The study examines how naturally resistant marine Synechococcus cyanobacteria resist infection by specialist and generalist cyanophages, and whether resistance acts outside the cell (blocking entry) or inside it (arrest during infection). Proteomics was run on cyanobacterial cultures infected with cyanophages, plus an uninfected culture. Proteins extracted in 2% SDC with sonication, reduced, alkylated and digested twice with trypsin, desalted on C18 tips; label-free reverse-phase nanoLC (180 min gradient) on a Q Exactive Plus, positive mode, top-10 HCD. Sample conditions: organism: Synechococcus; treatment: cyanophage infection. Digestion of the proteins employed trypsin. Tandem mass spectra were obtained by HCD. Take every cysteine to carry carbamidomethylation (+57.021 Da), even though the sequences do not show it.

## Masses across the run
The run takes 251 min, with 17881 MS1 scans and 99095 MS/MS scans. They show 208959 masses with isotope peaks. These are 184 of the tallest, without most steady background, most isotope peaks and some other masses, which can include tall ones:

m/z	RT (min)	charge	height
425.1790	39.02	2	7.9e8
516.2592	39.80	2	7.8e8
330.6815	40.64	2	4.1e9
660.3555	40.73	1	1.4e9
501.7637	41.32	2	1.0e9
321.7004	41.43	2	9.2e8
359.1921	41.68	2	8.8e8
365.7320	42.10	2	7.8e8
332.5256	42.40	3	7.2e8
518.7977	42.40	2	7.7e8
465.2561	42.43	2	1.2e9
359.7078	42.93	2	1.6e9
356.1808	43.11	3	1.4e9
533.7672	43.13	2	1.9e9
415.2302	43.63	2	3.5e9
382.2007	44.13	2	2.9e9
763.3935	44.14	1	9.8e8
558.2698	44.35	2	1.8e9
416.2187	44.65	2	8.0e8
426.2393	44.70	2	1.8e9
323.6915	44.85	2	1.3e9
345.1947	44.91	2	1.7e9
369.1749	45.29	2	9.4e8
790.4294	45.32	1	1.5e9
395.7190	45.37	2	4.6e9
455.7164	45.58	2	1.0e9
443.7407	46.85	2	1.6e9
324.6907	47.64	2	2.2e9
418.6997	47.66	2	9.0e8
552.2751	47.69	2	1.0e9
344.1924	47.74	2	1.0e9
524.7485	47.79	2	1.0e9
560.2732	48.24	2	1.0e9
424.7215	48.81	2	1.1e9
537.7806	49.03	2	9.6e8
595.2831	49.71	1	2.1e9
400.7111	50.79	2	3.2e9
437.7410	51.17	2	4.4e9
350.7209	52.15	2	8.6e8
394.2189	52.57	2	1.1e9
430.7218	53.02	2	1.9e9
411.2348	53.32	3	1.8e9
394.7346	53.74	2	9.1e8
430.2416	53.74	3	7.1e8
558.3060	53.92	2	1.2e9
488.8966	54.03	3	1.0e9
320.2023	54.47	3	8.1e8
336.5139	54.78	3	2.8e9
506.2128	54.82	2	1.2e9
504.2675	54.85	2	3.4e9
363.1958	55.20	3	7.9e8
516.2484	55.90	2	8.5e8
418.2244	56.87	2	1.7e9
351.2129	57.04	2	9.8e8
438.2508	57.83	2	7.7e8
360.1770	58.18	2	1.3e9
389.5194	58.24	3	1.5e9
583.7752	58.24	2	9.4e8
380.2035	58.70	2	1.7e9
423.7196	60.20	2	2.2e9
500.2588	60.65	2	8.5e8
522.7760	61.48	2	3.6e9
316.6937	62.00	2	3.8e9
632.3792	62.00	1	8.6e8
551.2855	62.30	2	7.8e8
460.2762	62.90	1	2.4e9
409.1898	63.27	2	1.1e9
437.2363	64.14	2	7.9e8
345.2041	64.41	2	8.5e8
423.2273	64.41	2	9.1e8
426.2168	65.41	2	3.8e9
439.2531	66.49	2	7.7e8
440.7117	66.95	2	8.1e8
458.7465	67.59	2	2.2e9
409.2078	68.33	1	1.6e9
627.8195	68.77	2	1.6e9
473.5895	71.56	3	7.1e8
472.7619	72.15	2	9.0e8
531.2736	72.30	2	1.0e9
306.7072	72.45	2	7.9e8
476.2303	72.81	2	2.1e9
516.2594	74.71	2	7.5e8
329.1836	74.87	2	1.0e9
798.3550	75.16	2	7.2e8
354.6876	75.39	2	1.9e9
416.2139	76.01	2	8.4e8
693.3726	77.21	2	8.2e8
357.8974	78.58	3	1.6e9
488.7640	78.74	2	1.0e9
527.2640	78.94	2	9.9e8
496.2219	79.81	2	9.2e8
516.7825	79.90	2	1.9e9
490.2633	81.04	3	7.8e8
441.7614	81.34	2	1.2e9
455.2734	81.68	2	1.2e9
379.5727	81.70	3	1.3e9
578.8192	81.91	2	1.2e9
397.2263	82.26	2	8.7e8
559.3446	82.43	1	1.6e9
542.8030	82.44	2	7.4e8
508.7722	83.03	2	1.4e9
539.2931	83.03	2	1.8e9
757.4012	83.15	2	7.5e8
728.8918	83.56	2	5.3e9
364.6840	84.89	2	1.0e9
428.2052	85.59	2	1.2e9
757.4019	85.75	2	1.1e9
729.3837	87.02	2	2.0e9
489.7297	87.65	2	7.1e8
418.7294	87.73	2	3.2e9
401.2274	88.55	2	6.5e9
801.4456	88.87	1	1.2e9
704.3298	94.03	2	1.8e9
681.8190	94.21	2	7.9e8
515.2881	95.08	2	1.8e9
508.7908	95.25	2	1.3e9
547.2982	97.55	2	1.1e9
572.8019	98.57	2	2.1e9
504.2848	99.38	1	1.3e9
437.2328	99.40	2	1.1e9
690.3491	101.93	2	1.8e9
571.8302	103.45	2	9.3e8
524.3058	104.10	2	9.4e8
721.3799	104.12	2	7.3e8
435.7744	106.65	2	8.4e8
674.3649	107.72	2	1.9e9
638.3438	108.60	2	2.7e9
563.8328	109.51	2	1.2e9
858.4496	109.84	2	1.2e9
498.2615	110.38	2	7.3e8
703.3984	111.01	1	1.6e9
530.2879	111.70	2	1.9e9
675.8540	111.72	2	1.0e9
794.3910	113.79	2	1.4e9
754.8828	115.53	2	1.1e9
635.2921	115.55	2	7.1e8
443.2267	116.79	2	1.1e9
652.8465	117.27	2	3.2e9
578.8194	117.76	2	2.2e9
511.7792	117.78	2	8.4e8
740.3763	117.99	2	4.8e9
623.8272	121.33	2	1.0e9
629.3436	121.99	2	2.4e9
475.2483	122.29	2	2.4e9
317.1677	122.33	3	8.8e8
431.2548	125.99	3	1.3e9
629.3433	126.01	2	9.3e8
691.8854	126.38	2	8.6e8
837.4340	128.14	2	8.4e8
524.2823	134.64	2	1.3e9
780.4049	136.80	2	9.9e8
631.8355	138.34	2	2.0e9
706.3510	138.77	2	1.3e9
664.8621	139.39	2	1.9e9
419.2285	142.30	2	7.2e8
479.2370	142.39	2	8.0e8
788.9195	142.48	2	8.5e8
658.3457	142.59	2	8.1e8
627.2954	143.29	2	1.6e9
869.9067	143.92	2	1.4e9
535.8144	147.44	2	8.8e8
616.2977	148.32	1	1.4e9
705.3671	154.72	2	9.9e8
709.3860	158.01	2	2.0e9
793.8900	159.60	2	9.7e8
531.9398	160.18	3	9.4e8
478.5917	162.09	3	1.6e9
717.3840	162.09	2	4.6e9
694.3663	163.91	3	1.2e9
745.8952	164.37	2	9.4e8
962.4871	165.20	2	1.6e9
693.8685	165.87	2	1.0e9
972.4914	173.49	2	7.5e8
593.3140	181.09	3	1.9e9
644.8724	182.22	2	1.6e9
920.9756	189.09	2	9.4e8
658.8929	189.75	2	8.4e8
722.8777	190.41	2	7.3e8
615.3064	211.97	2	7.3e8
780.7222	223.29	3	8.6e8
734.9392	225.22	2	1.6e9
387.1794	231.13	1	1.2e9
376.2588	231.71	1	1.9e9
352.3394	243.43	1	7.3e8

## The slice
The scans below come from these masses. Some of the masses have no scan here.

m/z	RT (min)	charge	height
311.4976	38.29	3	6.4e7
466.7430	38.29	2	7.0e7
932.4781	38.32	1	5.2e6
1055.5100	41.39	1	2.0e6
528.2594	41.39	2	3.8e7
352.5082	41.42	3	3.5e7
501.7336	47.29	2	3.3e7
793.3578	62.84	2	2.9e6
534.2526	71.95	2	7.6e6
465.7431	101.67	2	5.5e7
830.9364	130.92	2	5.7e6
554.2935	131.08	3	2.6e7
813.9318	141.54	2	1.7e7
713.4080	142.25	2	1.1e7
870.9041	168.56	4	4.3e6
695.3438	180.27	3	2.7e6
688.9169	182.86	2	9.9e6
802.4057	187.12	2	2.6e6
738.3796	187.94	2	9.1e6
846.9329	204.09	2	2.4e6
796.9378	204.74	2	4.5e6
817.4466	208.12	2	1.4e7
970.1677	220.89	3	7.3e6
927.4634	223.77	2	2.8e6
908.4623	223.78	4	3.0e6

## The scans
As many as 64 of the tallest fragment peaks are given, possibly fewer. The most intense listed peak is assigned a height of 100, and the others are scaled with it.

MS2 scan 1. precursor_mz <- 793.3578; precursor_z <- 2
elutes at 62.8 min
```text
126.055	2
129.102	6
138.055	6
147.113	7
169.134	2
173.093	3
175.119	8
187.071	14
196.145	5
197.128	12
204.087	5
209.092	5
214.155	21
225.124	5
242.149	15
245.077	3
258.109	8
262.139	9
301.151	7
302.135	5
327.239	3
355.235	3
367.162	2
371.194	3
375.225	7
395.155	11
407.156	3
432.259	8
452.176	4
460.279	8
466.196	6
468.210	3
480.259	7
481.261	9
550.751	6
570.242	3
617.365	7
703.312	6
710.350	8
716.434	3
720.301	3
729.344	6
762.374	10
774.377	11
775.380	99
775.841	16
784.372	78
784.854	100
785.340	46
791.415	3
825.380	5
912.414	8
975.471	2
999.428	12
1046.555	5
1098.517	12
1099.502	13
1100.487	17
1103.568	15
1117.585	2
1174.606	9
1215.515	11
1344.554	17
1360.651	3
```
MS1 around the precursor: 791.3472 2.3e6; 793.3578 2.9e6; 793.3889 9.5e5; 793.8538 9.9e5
Ranking: {"QIEDTSSDYDREK": "90%"}
Matched peaks: {"784.854": "p-NH3(2+)", "214.155": "a2", "1100.487": "y9", "1344.554": "y11", "242.149": "b2", "999.428": "y8", "1215.515": "y10", "710.350": "y5", "912.414": "y7", "432.259": "y3", "147.113": "y1", "550.751": "y9(2+)", "129.102": "y1-H2O", "825.380": "y6", "225.124": "b2-NH3", "468.210": "b4-H2O", "720.301": "b12(2+)", "371.194": "b3", "570.242": "b5-NH3"}

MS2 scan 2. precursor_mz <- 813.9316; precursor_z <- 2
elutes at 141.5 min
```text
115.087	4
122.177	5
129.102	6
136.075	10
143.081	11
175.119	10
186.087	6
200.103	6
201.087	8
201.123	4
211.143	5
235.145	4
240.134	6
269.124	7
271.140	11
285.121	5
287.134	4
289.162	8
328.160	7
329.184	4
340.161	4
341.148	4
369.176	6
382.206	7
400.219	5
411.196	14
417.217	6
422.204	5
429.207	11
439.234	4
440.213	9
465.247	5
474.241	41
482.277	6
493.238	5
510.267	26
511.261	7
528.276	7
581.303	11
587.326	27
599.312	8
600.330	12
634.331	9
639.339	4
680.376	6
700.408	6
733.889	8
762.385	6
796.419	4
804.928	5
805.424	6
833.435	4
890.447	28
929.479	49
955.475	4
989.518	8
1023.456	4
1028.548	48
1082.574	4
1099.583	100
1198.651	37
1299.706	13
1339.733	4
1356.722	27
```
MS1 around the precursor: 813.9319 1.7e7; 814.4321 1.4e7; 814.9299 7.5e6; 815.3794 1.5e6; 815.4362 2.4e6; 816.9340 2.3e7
Ranking: {"AAQGTVAVDNILGQNR": "99%"}
Matched peaks: {"1099.583": "y10", "929.479": "y8", "1028.548": "y9", "474.241": "y4", "1198.651": "y11", "1356.722": "y13", "587.326": "y5", "510.267": "b6-H2O", "411.196": "b5-H2O", "1299.706": "y12", "581.303": "b7-H2O", "271.140": "b3", "143.081": "b2", "429.207": "b5", "175.119": "y1", "289.162": "y2", "733.889": "y14-H2O(2+)", "599.312": "b7", "528.276": "b6", "269.124": "internal-QGT-H2O", "328.160": "b4", "186.087": "internal-QG", "200.103": "internal-AQ", "700.408": "y6", "680.376": "b8-H2O", "805.424": "p-NH3(2+)", "417.217": "y3", "465.247": "y8(2+)", "804.928": "p-H2O(2+)", "287.134": "internal-QGT", "115.087": "a2", "329.184": "internal-GTVA", "201.123": "internal-TV"}

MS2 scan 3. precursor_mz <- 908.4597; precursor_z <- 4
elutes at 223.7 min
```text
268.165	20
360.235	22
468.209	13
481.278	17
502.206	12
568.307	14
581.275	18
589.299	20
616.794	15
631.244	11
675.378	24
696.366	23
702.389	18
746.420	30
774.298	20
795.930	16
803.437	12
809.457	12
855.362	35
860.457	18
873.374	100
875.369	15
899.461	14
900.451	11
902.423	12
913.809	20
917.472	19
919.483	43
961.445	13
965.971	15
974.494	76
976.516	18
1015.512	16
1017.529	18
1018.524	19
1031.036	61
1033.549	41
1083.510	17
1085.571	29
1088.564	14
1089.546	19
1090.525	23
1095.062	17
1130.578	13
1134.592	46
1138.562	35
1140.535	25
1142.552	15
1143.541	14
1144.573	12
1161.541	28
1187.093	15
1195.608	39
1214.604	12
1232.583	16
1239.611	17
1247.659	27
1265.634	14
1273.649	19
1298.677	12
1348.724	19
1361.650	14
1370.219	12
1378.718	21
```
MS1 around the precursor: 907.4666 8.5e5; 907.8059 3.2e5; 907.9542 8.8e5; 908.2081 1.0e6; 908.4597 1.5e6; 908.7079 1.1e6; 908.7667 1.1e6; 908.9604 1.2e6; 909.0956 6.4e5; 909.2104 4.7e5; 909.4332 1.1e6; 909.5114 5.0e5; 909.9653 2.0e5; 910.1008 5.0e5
Ranking: {"ELEGGCQVPIGVNSQINNEELTLTGMVASLDGKR selected as M+2": "99%"}
Matched peaks: {"873.374": "b8", "974.494": "y18(2+)", "1031.036": "y19(2+)", "1134.592": "y11", "919.483": "y26(3+)", "1033.549": "y10", "1195.608": "y22(2+)", "855.362": "b8-H2O", "746.420": "y7", "1247.659": "y12", "1140.535": "b11", "675.378": "y6", "360.235": "y3", "1378.718": "y26(2+)", "774.298": "b7", "268.165": "internal-PIG", "1348.724": "y13", "1273.649": "y24(2+)", "917.472": "y17(2+)", "860.457": "y16(2+)", "976.516": "y9", "1095.062": "y20(2+)", "1083.510": "b10", "481.278": "internal-PIGVN", "1239.611": "b12", "795.930": "y15(2+)", "965.971": "y18-NH3(2+)", "1187.093": "y22-NH3(2+)", "568.307": "internal-PIGVNS", "468.209": "b5-H2O", "1370.219": "y26-NH3(2+)"}

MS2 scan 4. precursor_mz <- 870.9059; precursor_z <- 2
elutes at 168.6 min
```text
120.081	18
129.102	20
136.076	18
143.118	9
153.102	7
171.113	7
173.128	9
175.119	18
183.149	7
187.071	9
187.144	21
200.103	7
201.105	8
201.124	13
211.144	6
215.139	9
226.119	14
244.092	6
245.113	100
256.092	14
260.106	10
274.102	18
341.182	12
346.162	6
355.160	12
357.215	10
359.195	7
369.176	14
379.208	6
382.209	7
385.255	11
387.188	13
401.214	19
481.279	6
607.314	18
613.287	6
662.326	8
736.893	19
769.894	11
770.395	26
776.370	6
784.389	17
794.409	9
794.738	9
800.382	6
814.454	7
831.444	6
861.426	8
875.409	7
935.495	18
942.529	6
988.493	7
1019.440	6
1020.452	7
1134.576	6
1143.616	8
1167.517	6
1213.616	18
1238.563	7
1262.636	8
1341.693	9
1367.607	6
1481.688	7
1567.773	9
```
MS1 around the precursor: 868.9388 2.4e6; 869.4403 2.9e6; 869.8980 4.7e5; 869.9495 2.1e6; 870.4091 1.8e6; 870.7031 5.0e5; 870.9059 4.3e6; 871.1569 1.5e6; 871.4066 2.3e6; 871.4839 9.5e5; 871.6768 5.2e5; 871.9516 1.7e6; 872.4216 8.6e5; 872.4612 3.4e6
Ranking: {"VCLEAFDQ[+0.9840]NPADFGR selected as M+1": "50%", "VCLEAFDQNPADFGR selected as M+2": "25%"}
The 1 Da shift has two readings: isotope or deamidation.
Matched peaks (top candidate): {"175.119": "y1", "120.081": "imm F", "260.106": "b2", "662.326": "y6", "1020.452": "y9", "1238.563": "y11", "776.370": "y7", "1167.517": "y10", "1367.607": "y12", "379.208": "y3"}

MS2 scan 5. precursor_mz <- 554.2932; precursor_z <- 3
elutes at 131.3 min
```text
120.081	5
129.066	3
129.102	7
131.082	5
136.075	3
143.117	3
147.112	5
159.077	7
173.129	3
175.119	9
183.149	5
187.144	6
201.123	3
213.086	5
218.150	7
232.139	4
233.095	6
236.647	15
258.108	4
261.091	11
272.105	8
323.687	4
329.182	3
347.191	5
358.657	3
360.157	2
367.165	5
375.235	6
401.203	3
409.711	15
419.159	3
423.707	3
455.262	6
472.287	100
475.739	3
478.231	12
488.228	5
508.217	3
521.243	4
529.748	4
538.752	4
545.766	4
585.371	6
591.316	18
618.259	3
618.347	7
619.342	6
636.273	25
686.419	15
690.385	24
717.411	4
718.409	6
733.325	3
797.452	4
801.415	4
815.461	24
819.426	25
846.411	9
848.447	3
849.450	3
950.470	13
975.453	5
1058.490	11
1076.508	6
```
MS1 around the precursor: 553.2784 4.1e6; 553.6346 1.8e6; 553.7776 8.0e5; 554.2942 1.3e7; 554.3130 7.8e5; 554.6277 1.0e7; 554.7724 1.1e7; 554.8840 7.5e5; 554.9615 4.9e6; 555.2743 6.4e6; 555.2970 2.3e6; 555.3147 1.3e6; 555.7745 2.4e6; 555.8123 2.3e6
Ranking: {"DGPTHQPIETIPSLR": "99%"}
Matched peaks: {"472.287": "y4", "636.273": "b6", "815.461": "y7", "686.419": "y6", "236.647": "y4(2+)", "1058.490": "b10-H2O", "175.119": "y1", "846.411": "b8", "585.371": "y5", "1076.508": "b10", "375.235": "y3", "455.262": "y4-NH3", "975.453": "b9", "367.165": "b7(2+)", "488.228": "b9(2+)", "529.748": "b10-H2O(2+)", "797.452": "y7-H2O", "538.752": "b10(2+)", "423.707": "b8(2+)", "618.259": "b6-H2O", "508.217": "b5", "358.657": "b7-NH3(2+)", "733.325": "b7", "173.129": "internal-SL-CO", "201.123": "internal-SL"}

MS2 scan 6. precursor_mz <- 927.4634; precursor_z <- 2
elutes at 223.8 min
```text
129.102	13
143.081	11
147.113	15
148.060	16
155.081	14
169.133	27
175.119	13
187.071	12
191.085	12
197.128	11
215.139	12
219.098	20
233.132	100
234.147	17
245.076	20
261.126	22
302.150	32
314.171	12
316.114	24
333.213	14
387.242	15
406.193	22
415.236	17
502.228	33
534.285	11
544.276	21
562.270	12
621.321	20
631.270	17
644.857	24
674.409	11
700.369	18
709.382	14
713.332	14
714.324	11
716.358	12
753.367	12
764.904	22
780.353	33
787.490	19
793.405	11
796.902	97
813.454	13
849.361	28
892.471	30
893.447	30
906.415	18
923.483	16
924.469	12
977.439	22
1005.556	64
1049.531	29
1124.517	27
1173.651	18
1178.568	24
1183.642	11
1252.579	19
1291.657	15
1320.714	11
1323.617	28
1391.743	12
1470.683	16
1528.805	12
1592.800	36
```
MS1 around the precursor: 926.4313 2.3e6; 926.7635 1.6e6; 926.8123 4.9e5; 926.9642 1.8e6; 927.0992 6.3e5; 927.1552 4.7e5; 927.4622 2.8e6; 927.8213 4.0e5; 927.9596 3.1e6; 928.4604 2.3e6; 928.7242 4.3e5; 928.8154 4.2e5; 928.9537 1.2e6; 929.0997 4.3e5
Ranking: {"SMPNLLHVLPAFADEAE": "99%"}
Matched peaks: {"1005.556": "b9", "892.471": "b8", "849.361": "y8", "219.098": "y2", "1173.651": "b11", "148.060": "y1", "191.085": "a2", "1391.743": "b13", "1320.714": "b12", "793.405": "b7"}

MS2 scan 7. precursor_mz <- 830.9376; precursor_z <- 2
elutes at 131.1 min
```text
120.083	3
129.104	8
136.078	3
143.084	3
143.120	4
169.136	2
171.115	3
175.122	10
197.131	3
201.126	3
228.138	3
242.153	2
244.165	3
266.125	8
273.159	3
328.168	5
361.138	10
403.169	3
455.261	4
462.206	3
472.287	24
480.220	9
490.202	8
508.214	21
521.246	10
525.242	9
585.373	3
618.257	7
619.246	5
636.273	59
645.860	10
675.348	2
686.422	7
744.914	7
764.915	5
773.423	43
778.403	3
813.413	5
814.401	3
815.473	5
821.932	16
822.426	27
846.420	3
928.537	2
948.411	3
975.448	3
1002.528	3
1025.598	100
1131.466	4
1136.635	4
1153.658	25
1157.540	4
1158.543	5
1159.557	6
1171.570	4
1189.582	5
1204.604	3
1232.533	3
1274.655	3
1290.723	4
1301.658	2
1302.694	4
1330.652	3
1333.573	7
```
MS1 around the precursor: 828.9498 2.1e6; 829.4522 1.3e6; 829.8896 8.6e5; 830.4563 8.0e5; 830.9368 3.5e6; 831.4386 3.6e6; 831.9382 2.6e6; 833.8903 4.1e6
The same neutral mass as scan 5, at another charge and at about the same time. Shared peaks include scan 5's b6, b8, b9, y1, y4, y5, y6 and y7.
Ranking: {"DGPTHQPIETIPSLR": "99%"}
Matched peaks: {"1025.598": "y9", "636.273": "b6", "773.423": "y14(2+)", "822.426": "p-NH3(2+)", "1153.658": "y10", "472.287": "y4", "508.214": "b5", "821.932": "p-H2O(2+)", "645.860": "y11(2+)", "175.122": "y1", "480.220": "a5", "266.125": "internal-HQ", "490.202": "b5-H2O", "618.257": "b6-H2O", "686.422": "y6", "744.914": "y13(2+)", "1189.582": "b11", "815.473": "y7", "619.246": "b6-NH3", "764.915": "y14-NH3(2+)", "1136.635": "y10-NH3", "1290.723": "y11", "455.261": "y4-NH3", "1171.570": "b11-H2O", "975.448": "b9", "585.373": "y5", "846.420": "b8", "928.537": "y8"}

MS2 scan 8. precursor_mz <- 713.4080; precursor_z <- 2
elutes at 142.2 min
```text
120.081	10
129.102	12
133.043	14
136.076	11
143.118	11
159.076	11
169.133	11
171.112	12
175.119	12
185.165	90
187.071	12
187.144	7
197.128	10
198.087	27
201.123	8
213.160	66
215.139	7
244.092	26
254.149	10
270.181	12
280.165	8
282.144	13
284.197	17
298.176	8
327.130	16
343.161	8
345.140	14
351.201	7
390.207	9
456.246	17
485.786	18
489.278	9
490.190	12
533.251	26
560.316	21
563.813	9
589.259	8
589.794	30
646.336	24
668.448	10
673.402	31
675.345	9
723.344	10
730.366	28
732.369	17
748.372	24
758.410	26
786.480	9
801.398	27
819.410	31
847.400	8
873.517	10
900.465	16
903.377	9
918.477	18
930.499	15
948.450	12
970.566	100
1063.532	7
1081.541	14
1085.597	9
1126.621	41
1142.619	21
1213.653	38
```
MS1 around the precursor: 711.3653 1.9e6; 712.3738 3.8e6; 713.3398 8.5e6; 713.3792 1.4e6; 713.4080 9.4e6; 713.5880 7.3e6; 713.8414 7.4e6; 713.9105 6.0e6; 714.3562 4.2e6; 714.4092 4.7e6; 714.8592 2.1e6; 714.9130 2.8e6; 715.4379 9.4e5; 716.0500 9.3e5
Ranking: {"LVAGDPSILAVNTR": "99%"}
Matched peaks: {"970.566": "y9", "185.165": "a2", "213.160": "b2", "1213.653": "y12", "673.402": "y6", "244.092": "internal-AGD", "560.316": "y5", "1142.619": "y11", "485.786": "y9(2+)", "284.197": "b3", "456.246": "b5", "175.119": "y1", "873.517": "y8", "489.278": "y4", "1085.597": "y10", "786.480": "y7", "390.207": "y3", "343.161": "internal-VAGD", "298.176": "internal-PSI", "280.165": "internal-PSI-H2O"}

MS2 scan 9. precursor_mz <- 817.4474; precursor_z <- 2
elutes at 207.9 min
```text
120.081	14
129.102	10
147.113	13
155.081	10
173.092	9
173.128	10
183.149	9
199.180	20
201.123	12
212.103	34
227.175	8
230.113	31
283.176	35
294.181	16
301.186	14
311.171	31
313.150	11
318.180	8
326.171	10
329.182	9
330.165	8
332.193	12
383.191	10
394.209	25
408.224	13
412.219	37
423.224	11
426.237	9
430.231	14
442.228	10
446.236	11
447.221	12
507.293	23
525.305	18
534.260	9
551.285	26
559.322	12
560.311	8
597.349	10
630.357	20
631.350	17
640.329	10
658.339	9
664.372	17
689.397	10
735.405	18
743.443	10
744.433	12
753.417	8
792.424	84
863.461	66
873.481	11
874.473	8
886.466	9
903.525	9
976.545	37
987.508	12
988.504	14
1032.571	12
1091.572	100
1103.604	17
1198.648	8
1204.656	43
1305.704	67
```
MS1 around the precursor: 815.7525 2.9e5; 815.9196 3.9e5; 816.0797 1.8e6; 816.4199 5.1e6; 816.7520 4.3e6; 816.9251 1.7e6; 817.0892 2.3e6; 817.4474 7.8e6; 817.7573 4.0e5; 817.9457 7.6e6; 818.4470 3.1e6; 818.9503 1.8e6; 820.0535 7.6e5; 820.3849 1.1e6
Ranking: {"AGTVTIDLAGAIQEFK": "99%"}
Matched peaks: {"1091.572": "y10", "792.424": "y7", "1305.704": "y12", "863.461": "y8", "1204.656": "y11", "976.545": "y9", "412.219": "b5-H2O", "212.103": "b3-H2O", "230.113": "b3", "311.171": "b4-H2O", "551.285": "y4", "525.305": "b6-H2O", "735.405": "y6", "664.372": "y5", "294.181": "y2", "120.081": "imm F", "430.231": "b5", "301.186": "a4", "147.113": "y1", "201.123": "internal-TV", "423.224": "y3", "442.228": "internal-AIQE", "640.329": "b7-H2O", "173.128": "internal-TV-CO", "129.102": "y1-H2O", "329.182": "b4", "658.339": "b7", "534.260": "y4-NH3", "753.417": "y14(2+)", "330.165": "internal-TID"}

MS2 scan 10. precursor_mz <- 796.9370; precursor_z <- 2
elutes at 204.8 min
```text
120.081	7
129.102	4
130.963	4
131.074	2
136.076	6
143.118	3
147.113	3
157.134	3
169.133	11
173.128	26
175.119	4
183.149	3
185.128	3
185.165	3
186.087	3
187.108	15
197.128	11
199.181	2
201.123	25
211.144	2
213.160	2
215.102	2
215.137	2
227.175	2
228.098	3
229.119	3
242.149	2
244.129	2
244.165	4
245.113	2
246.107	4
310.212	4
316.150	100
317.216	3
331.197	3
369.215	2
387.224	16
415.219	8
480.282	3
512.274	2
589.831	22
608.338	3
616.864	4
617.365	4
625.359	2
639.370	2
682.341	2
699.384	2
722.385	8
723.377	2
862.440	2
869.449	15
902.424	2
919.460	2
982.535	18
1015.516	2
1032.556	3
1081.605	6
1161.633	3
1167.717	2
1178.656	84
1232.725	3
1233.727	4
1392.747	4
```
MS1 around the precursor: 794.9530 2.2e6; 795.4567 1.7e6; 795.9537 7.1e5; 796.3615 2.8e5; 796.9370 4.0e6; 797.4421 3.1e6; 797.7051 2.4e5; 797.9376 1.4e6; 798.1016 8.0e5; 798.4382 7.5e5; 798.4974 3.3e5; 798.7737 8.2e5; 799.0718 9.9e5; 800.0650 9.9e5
Ranking: {"SLDVPVLFNQYGLK": "99%"}
Matched peaks: {"316.150": "b3", "1178.656": "y10", "173.128": "a2", "201.123": "b2", "589.831": "y10(2+)", "982.535": "y8", "387.224": "a4", "187.108": "internal-DV-CO", "869.449": "y7", "169.133": "internal-VP-CO", "197.128": "internal-VP", "722.385": "y6", "415.219": "b4", "120.081": "imm F", "136.076": "imm Y", "1081.605": "y9", "310.212": "internal-PVL", "1392.747": "y12", "129.102": "y1-H2O", "147.113": "y1", "480.282": "y4", "608.338": "y5", "1161.633": "y10-NH3", "317.216": "y3", "185.165": "internal-VL-CO", "229.119": "internal-LD", "699.384": "internal-PVLFNQ", "639.370": "y11(2+)", "215.102": "internal-DV", "213.160": "internal-VL", "512.274": "b5"}

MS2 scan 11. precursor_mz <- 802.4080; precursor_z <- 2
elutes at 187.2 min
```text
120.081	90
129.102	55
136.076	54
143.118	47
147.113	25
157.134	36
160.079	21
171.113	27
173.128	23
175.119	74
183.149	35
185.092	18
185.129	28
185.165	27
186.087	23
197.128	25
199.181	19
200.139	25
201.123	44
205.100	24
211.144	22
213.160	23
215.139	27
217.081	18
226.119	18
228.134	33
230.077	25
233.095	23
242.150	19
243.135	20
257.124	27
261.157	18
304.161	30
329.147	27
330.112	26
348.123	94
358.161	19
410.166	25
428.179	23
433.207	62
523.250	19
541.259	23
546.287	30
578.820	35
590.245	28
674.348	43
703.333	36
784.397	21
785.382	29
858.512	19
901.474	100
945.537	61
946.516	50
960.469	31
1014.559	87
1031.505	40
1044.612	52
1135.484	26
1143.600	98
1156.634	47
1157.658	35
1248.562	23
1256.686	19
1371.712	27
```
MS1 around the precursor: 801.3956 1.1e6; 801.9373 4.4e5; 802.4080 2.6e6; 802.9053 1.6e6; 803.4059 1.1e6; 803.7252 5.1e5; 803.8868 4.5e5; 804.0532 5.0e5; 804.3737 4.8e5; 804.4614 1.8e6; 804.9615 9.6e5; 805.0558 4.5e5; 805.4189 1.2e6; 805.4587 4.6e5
Ranking: {"MTDIELVQQLEER": "90%"}
Matched peaks: {"901.474": "y7", "1143.600": "y9", "348.123": "b3", "1014.559": "y8", "175.119": "y1", "433.207": "y3", "674.348": "y5", "703.333": "b6", "304.161": "y2", "546.287": "y4", "785.382": "y6-NH3", "590.245": "b5", "1371.712": "y11", "330.112": "b3-H2O", "205.100": "a2", "233.095": "b2", "784.397": "b7-H2O", "358.161": "internal-DIE", "1256.686": "y10"}

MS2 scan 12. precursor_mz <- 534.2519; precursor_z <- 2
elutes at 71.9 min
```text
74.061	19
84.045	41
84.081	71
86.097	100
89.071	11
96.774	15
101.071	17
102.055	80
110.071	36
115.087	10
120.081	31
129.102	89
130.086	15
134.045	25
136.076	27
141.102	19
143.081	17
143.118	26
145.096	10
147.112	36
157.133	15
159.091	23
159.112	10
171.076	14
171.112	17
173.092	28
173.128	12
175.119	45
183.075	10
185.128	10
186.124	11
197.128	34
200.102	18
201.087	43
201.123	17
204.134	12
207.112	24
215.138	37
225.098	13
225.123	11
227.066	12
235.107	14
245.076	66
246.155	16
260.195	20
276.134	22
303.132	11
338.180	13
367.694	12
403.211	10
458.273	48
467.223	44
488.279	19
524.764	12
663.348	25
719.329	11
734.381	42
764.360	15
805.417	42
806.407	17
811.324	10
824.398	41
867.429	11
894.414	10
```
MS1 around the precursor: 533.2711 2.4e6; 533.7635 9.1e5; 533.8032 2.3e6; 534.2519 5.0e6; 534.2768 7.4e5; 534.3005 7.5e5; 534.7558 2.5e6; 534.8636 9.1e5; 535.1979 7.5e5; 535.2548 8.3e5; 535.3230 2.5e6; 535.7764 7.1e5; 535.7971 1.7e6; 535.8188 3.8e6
Ranking: {"SHLEPVAAED": "99%"}
Matched peaks: {"86.097": "imm L/I", "102.055": "imm E", "245.076": "y2-H2O", "467.223": "b4", "805.417": "b8", "734.381": "b7", "84.045": "imm E-H2O", "110.071": "imm H", "134.045": "y1", "663.348": "b6", "338.180": "b3", "225.098": "b2", "367.694": "b7(2+)", "403.211": "b8(2+)"}

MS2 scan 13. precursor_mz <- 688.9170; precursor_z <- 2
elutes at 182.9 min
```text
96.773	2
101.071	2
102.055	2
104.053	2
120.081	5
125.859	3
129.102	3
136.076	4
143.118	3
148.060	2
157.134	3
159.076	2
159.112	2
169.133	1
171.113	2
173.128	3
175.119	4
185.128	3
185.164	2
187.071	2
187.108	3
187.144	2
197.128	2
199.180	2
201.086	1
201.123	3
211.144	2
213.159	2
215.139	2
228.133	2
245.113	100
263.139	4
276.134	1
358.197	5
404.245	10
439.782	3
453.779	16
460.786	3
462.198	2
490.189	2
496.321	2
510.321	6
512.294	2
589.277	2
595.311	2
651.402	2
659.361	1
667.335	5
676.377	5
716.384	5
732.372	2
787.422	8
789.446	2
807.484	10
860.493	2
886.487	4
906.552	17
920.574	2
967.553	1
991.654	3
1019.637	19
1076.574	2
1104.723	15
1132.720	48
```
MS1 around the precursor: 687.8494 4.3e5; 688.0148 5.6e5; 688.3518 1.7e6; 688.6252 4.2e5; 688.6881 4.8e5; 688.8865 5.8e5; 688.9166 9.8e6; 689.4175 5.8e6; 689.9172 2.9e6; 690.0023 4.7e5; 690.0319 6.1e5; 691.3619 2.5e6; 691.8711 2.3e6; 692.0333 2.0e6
Ranking: {"GQRPVLGVVLLPE": "99%"}
Matched peaks: {"245.113": "y2", "1132.720": "b11", "1019.637": "b10", "906.552": "b9", "453.779": "b9(2+)", "1104.723": "a11", "807.484": "b8", "404.245": "b8(2+)", "510.321": "b10(2+)", "358.197": "y3", "143.118": "internal-LG-CO", "920.574": "y9-H2O", "213.159": "internal-VL", "148.060": "y1", "171.113": "internal-LG", "185.164": "internal-VL-CO", "101.071": "imm Q", "102.055": "imm E", "211.144": "internal-LP", "197.128": "internal-PV", "169.133": "internal-PV-CO"}

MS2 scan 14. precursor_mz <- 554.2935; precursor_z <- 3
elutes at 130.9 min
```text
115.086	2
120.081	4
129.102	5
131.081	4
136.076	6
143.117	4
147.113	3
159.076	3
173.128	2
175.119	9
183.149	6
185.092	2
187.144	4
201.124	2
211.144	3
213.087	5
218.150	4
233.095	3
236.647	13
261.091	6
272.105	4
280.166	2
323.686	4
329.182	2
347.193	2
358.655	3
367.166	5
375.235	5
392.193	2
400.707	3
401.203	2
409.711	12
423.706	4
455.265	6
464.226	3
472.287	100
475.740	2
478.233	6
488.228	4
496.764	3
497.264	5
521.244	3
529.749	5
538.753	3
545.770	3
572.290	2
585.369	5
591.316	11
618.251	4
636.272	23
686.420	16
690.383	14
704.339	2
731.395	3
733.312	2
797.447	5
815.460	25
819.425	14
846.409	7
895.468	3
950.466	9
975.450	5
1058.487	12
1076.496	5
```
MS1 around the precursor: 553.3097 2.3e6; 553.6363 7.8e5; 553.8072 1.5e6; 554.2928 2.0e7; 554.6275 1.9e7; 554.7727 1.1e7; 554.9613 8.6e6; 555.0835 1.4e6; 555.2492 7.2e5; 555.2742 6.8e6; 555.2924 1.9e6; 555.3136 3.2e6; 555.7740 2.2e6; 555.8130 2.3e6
The same precursor as scan 5 and at about the same time. Shared peaks include scan 5's b10(2+), y1, y3, y4, y4(2+), y5, y6 and y7.
Ranking: {"DGPTHQPIETIPSLR": "99%"}
Matched peaks: {"472.287": "y4", "815.460": "y7", "636.272": "b6", "686.420": "y6", "236.647": "y4(2+)", "1058.487": "b10-H2O", "175.119": "y1", "846.409": "b8", "183.149": "internal-PI-CO", "455.265": "y4-NH3", "1076.496": "b10", "375.235": "y3", "367.166": "b7(2+)", "585.369": "y5", "529.749": "b10-H2O(2+)", "797.447": "y7-H2O", "975.450": "b9", "488.228": "b9(2+)", "423.706": "b8(2+)", "538.753": "b10(2+)", "358.655": "b7-NH3(2+)", "211.144": "internal-PI", "464.226": "internal-PTHQ", "201.124": "internal-SL", "173.128": "internal-SL-CO", "185.092": "internal-PS"}

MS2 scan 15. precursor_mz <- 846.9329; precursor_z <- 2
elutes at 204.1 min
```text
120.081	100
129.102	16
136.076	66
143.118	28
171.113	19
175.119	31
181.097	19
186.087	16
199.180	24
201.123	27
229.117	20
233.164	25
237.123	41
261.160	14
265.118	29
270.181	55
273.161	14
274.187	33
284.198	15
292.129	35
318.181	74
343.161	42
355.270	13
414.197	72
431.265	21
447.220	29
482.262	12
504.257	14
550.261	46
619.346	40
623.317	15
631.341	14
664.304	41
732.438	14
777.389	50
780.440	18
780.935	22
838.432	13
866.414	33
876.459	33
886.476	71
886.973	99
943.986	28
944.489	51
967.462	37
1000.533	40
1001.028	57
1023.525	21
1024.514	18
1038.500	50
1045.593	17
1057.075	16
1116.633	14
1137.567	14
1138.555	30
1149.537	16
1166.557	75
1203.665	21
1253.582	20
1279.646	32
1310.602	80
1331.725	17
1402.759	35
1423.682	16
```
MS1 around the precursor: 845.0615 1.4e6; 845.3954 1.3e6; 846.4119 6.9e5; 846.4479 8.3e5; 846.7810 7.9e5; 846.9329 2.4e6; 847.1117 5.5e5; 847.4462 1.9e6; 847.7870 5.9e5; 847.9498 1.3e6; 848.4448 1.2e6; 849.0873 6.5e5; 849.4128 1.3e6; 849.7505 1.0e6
Ranking: {"VGLLGDDFVLNPS[+27.9949]YR": "85%"}
Matched peaks: {"120.081": "imm F", "1310.602": "y11", "136.076": "imm Y", "270.181": "b3", "777.389": "y6", "550.261": "y4", "664.304": "y5", "876.459": "y7", "175.119": "y1", "1138.555": "y9", "1023.525": "y8", "1253.582": "y10", "1423.682": "y12", "129.102": "a2", "284.198": "internal-GLL"}

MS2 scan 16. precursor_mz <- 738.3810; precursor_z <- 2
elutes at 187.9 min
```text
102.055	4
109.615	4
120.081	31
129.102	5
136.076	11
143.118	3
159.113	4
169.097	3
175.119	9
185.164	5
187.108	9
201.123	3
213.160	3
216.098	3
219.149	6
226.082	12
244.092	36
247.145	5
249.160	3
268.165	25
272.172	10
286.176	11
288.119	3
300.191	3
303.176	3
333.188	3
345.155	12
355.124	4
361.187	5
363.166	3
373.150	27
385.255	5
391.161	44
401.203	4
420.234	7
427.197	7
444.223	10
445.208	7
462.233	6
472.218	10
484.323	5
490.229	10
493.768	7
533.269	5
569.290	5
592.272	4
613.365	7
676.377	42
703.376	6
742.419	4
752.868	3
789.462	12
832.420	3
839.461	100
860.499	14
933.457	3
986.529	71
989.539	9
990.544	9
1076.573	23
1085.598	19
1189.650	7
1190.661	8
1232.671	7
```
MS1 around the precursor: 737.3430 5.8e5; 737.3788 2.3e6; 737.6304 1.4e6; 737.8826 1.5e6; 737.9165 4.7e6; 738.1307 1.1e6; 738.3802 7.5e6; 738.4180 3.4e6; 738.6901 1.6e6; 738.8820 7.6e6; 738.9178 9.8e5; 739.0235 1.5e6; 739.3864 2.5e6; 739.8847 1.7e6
Ranking: {"ENFVFPEEVLPR": "99%"}
Matched peaks: {"839.461": "y7", "986.529": "y8", "391.161": "b3", "244.092": "b2", "120.081": "imm F", "373.150": "b3-H2O", "1085.598": "y9", "226.082": "b2-H2O", "490.229": "b4", "272.172": "y2", "472.218": "b4-H2O", "175.119": "y1", "493.768": "y8(2+)", "420.234": "y7(2+)", "1232.671": "y10", "613.365": "y5", "462.233": "a4", "219.149": "internal-FV-CO", "484.323": "y4", "185.164": "internal-VL-CO", "385.255": "y3", "247.145": "internal-FV", "361.187": "internal-NFV", "102.055": "a1", "363.166": "a3", "213.160": "internal-VL", "216.098": "a2"}

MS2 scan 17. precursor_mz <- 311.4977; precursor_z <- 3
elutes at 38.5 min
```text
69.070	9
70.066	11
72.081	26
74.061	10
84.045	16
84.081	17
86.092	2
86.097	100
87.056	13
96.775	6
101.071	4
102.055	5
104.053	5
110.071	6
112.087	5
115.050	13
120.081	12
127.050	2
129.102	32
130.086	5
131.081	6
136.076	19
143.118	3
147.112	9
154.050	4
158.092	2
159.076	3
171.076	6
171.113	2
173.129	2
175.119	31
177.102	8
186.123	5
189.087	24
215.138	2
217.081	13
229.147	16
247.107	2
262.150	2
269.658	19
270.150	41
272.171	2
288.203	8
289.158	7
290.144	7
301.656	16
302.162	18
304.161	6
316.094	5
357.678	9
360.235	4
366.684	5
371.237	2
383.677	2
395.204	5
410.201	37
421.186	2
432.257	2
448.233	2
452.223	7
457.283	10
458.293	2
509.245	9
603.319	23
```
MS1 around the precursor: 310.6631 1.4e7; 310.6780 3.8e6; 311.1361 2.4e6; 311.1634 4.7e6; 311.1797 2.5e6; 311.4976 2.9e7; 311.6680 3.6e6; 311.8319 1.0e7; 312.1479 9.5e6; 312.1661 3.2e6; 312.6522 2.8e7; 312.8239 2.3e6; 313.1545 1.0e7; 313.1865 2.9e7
Ranking: {"ISEGNKER": "99%"}
Matched peaks: {"86.097": "imm L/I", "410.201": "y7(2+)", "175.119": "y1", "603.319": "y5", "302.162": "y5(2+)", "84.081": "imm K-NH3", "84.045": "imm E-H2O", "87.056": "imm N", "357.678": "y6-H2O(2+)", "304.161": "y2", "112.087": "imm R-NH3", "366.684": "y6(2+)", "102.055": "imm E", "158.092": "y1-NH3", "173.129": "a2", "432.257": "y3"}

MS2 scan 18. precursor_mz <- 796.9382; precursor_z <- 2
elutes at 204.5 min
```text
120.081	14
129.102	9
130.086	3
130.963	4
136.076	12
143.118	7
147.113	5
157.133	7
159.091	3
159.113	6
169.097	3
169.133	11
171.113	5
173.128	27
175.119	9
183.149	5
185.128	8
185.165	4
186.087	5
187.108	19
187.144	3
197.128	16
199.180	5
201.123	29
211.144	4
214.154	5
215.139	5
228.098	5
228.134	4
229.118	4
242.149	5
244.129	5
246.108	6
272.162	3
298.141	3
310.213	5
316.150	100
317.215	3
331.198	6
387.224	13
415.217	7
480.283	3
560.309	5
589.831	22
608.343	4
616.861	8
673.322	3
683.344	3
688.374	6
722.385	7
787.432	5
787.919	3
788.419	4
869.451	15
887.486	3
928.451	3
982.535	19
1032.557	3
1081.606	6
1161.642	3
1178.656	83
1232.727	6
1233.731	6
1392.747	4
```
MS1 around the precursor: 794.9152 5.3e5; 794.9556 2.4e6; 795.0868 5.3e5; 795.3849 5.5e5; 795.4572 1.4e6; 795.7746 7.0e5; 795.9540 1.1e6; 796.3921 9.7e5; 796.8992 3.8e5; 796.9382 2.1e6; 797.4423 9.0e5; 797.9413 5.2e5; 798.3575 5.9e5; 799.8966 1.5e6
The same precursor as scan 10 and at about the same time. The peaks in common include that scan's y5, y6, y7, y8, y9, y10, y10(2+) and y12.
Ranking: {"SLDVPVLFNQYGLK": "99%"}
Matched peaks: {"316.150": "b3", "1178.656": "y10", "201.123": "b2", "173.128": "a2", "589.831": "y10(2+)", "982.535": "y8", "197.128": "internal-VP", "869.451": "y7", "120.081": "imm F", "387.224": "a4", "136.076": "imm Y", "169.133": "internal-VP-CO", "129.102": "y1-H2O", "415.217": "b4", "722.385": "y6", "143.118": "internal-GL-CO", "688.374": "y12-NH3(2+)", "1081.606": "y9", "147.113": "y1", "310.213": "internal-PVL", "171.113": "internal-GL", "1392.747": "y12", "229.118": "internal-LD", "788.419": "p-NH3(2+)", "608.343": "y5", "1161.642": "y10-NH3", "317.215": "y3", "298.141": "b3-H2O", "480.283": "y4", "130.086": "y1-NH3"}

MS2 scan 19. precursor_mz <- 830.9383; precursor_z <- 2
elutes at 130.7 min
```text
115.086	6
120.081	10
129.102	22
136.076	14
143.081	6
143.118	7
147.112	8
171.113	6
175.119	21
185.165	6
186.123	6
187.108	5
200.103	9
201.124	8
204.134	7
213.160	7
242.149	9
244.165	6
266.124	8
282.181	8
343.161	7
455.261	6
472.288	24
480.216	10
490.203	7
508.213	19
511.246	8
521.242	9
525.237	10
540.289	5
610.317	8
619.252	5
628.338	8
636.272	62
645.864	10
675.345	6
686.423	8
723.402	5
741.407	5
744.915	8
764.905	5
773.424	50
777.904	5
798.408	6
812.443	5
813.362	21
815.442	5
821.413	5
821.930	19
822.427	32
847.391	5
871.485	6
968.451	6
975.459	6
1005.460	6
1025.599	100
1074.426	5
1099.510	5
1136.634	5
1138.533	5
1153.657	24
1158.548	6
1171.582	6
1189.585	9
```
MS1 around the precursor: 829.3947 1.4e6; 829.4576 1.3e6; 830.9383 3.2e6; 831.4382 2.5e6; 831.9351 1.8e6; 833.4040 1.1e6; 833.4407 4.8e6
Same precursor as scan 7 and at about the same time. Recurring here: that scan's y1, y4, y6, y9, y10, y11(2+), y13(2+) and y14(2+).
Ranking: {"DGPTHQPIETIPSLR": "99%"}
Matched peaks: {"1025.599": "y9", "636.272": "b6", "773.424": "y14(2+)", "822.427": "p-NH3(2+)", "472.288": "y4", "1153.657": "y10", "175.119": "y1", "821.930": "p-H2O(2+)", "508.213": "b5", "645.864": "y11(2+)", "1189.585": "b11", "266.124": "internal-HQ", "686.423": "y6", "744.915": "y13(2+)", "201.124": "internal-SL", "490.203": "b5-H2O", "455.261": "y4-NH3", "975.459": "b9", "1171.582": "b11-H2O", "764.905": "y14-NH3(2+)", "1136.634": "y10-NH3", "619.252": "b6-NH3"}

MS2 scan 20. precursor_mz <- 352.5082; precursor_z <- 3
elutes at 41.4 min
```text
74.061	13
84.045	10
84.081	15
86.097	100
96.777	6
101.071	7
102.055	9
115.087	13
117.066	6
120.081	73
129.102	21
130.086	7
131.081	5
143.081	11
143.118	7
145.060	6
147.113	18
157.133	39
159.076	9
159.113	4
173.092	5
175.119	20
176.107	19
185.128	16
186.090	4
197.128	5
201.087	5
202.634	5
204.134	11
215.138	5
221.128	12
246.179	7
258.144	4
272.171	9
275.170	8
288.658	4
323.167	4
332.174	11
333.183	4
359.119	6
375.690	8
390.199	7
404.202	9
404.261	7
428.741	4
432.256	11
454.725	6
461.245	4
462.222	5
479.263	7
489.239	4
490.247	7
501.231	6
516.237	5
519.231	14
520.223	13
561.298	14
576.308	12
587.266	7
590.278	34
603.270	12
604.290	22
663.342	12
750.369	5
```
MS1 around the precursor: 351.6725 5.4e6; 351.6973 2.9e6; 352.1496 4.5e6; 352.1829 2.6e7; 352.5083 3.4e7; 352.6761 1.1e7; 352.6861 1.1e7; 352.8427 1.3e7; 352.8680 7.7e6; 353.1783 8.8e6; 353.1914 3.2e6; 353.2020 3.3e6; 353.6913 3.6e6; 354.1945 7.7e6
Ranking: {"FTGSSGDTKR": "99%"}
Matched peaks: {"120.081": "imm F", "175.119": "y1", "84.081": "imm K-NH3", "74.061": "imm T", "663.342": "y6", "221.128": "a2", "576.308": "y5", "332.174": "y6(2+)", "404.202": "y8(2+)", "375.690": "y7(2+)", "404.261": "y3", "454.725": "y9(2+)", "202.634": "y3(2+)", "750.369": "y7", "288.658": "y5(2+)", "323.167": "y6-H2O(2+)"}

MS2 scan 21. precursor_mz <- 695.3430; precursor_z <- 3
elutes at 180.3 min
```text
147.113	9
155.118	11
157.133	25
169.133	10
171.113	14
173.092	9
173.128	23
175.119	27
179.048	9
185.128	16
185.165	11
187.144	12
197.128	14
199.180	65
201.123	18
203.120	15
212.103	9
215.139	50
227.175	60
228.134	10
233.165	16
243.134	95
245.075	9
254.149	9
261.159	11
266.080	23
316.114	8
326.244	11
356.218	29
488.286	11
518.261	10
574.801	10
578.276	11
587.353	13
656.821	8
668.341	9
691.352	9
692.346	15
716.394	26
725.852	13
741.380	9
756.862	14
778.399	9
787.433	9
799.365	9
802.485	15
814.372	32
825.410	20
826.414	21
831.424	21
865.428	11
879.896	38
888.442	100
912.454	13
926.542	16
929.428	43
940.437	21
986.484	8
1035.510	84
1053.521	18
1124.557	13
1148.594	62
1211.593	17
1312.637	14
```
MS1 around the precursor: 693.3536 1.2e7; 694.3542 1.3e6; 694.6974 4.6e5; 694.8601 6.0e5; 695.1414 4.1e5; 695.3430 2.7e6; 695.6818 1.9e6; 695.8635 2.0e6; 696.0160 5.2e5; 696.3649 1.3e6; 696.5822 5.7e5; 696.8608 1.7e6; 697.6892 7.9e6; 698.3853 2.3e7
Ranking: {"LLVMDEATSALDYETERK": "99%"}
Matched peaks: {"1035.510": "y8-H2O", "199.180": "a2", "227.175": "b2", "929.428": "y16(2+)", "879.896": "y15(2+)", "814.372": "y14(2+)", "940.437": "y7", "826.414": "y6 isotope", "825.410": "y6", "1053.521": "y8", "1211.593": "y10", "692.346": "y12(2+)", "1312.637": "y11", "756.862": "y13(2+)", "1124.557": "y9", "326.244": "b3", "518.261": "y8-H2O(2+)", "147.113": "y1", "316.114": "internal-DEA", "656.821": "y11(2+)"}

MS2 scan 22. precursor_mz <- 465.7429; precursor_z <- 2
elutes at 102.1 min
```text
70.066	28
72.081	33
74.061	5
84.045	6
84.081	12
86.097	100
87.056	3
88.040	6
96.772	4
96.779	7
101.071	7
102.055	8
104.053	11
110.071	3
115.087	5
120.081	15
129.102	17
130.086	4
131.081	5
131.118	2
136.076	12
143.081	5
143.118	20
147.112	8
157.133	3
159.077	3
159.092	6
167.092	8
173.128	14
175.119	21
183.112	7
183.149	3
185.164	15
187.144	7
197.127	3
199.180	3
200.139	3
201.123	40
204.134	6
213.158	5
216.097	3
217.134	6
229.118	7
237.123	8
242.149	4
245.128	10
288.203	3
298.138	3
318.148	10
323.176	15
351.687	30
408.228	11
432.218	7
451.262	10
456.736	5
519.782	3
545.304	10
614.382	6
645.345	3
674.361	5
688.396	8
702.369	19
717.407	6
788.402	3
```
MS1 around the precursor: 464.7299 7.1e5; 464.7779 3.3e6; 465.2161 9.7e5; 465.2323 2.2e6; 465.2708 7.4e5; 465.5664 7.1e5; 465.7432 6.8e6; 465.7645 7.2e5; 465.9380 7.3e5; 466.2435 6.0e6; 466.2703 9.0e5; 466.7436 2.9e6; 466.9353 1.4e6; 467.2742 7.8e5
Ranking: {"AAGWLAGER": "75%"}
Matched peaks: {"86.097": "imm L/I", "175.119": "y1", "545.304": "y5", "102.055": "imm E", "432.218": "y4", "159.092": "imm W", "84.045": "imm E-H2O", "115.087": "a2", "143.081": "b2", "456.736": "p-H2O(2+)", "242.149": "internal-LAG", "788.402": "y7"}

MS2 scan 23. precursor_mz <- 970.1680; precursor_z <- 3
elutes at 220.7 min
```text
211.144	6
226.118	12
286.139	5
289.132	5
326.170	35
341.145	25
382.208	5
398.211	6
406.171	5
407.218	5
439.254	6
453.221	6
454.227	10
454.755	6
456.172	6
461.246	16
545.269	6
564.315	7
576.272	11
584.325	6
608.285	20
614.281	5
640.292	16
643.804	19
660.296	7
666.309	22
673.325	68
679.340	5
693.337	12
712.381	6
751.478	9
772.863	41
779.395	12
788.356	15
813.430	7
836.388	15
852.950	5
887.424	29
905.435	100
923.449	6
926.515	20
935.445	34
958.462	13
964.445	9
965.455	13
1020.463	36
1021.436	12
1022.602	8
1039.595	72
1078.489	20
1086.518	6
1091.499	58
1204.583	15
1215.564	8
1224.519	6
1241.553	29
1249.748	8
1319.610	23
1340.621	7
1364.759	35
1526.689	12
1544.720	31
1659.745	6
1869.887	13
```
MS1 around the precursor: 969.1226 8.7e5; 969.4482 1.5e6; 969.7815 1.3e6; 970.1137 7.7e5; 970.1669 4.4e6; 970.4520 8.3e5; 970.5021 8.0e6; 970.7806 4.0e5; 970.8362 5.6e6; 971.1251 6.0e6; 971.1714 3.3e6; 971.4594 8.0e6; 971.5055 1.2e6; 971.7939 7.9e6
Ranking: {"CKPVVQTLLPLDPQDIADPEDEIFR": "99%"}
Matched peaks: {"905.435": "y7", "1039.595": "b9", "1091.499": "y9", "772.863": "y13(2+)", "1020.463": "y8", "326.170": "internal-PLD", "1364.759": "b12", "935.445": "y16(2+)", "1544.720": "y13", "887.424": "y7-H2O", "341.145": "internal-DPQ", "1319.610": "y11", "666.309": "internal-PLDPQD", "926.515": "b8", "640.292": "internal-PQDIAD", "1204.583": "y10", "1869.887": "y16", "226.118": "internal-PQ", "454.227": "internal-LDPQ", "813.430": "b7", "564.315": "y4", "211.144": "internal-LP", "456.172": "internal-DPQD", "1659.745": "y14", "712.381": "b6", "398.211": "b7-H2O(2+)", "453.221": "y7(2+)", "454.755": "b8-H2O(2+)", "439.254": "internal-LPLD", "584.325": "b5", "679.340": "y5", "852.950": "b15(2+)", "289.132": "b2", "407.218": "b7(2+)"}

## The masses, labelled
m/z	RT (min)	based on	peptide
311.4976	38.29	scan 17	ISEGNKER
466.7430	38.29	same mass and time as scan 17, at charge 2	ISEGNKER
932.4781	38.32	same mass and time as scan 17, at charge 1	ISEGNKER
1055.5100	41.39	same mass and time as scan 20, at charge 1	FTGSSGDTKR
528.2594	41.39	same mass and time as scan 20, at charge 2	FTGSSGDTKR
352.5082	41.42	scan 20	FTGSSGDTKR
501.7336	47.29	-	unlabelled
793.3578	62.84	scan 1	QIEDTSSDYDREK
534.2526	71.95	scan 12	SHLEPVAAED
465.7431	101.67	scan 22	AAGWLAGER (uncertain)
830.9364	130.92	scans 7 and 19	DGPTHQPIETIPSLR
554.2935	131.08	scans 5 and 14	DGPTHQPIETIPSLR
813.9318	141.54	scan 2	AAQGTVAVDNILGQNR
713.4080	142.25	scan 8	LVAGDPSILAVNTR
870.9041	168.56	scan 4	VCLEAFDQ[+0.9840]NPADFGR selected as M+1 (uncertain)
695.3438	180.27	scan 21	LLVMDEATSALDYETERK
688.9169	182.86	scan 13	GQRPVLGVVLLPE
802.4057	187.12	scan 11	MTDIELVQQLEER
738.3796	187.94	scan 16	ENFVFPEEVLPR
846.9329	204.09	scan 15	VGLLGDDFVLNPS[+27.9949]YR
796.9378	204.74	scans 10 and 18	SLDVPVLFNQYGLK
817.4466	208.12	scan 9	AGTVTIDLAGAIQEFK
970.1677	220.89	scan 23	CKPVVQTLLPLDPQDIADPEDEIFR
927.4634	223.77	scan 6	SMPNLLHVLPAFADEAE
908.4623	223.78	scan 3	ELEGGCQVPIGVNSQINNEELTLTGMVASLDGKR selected as M+2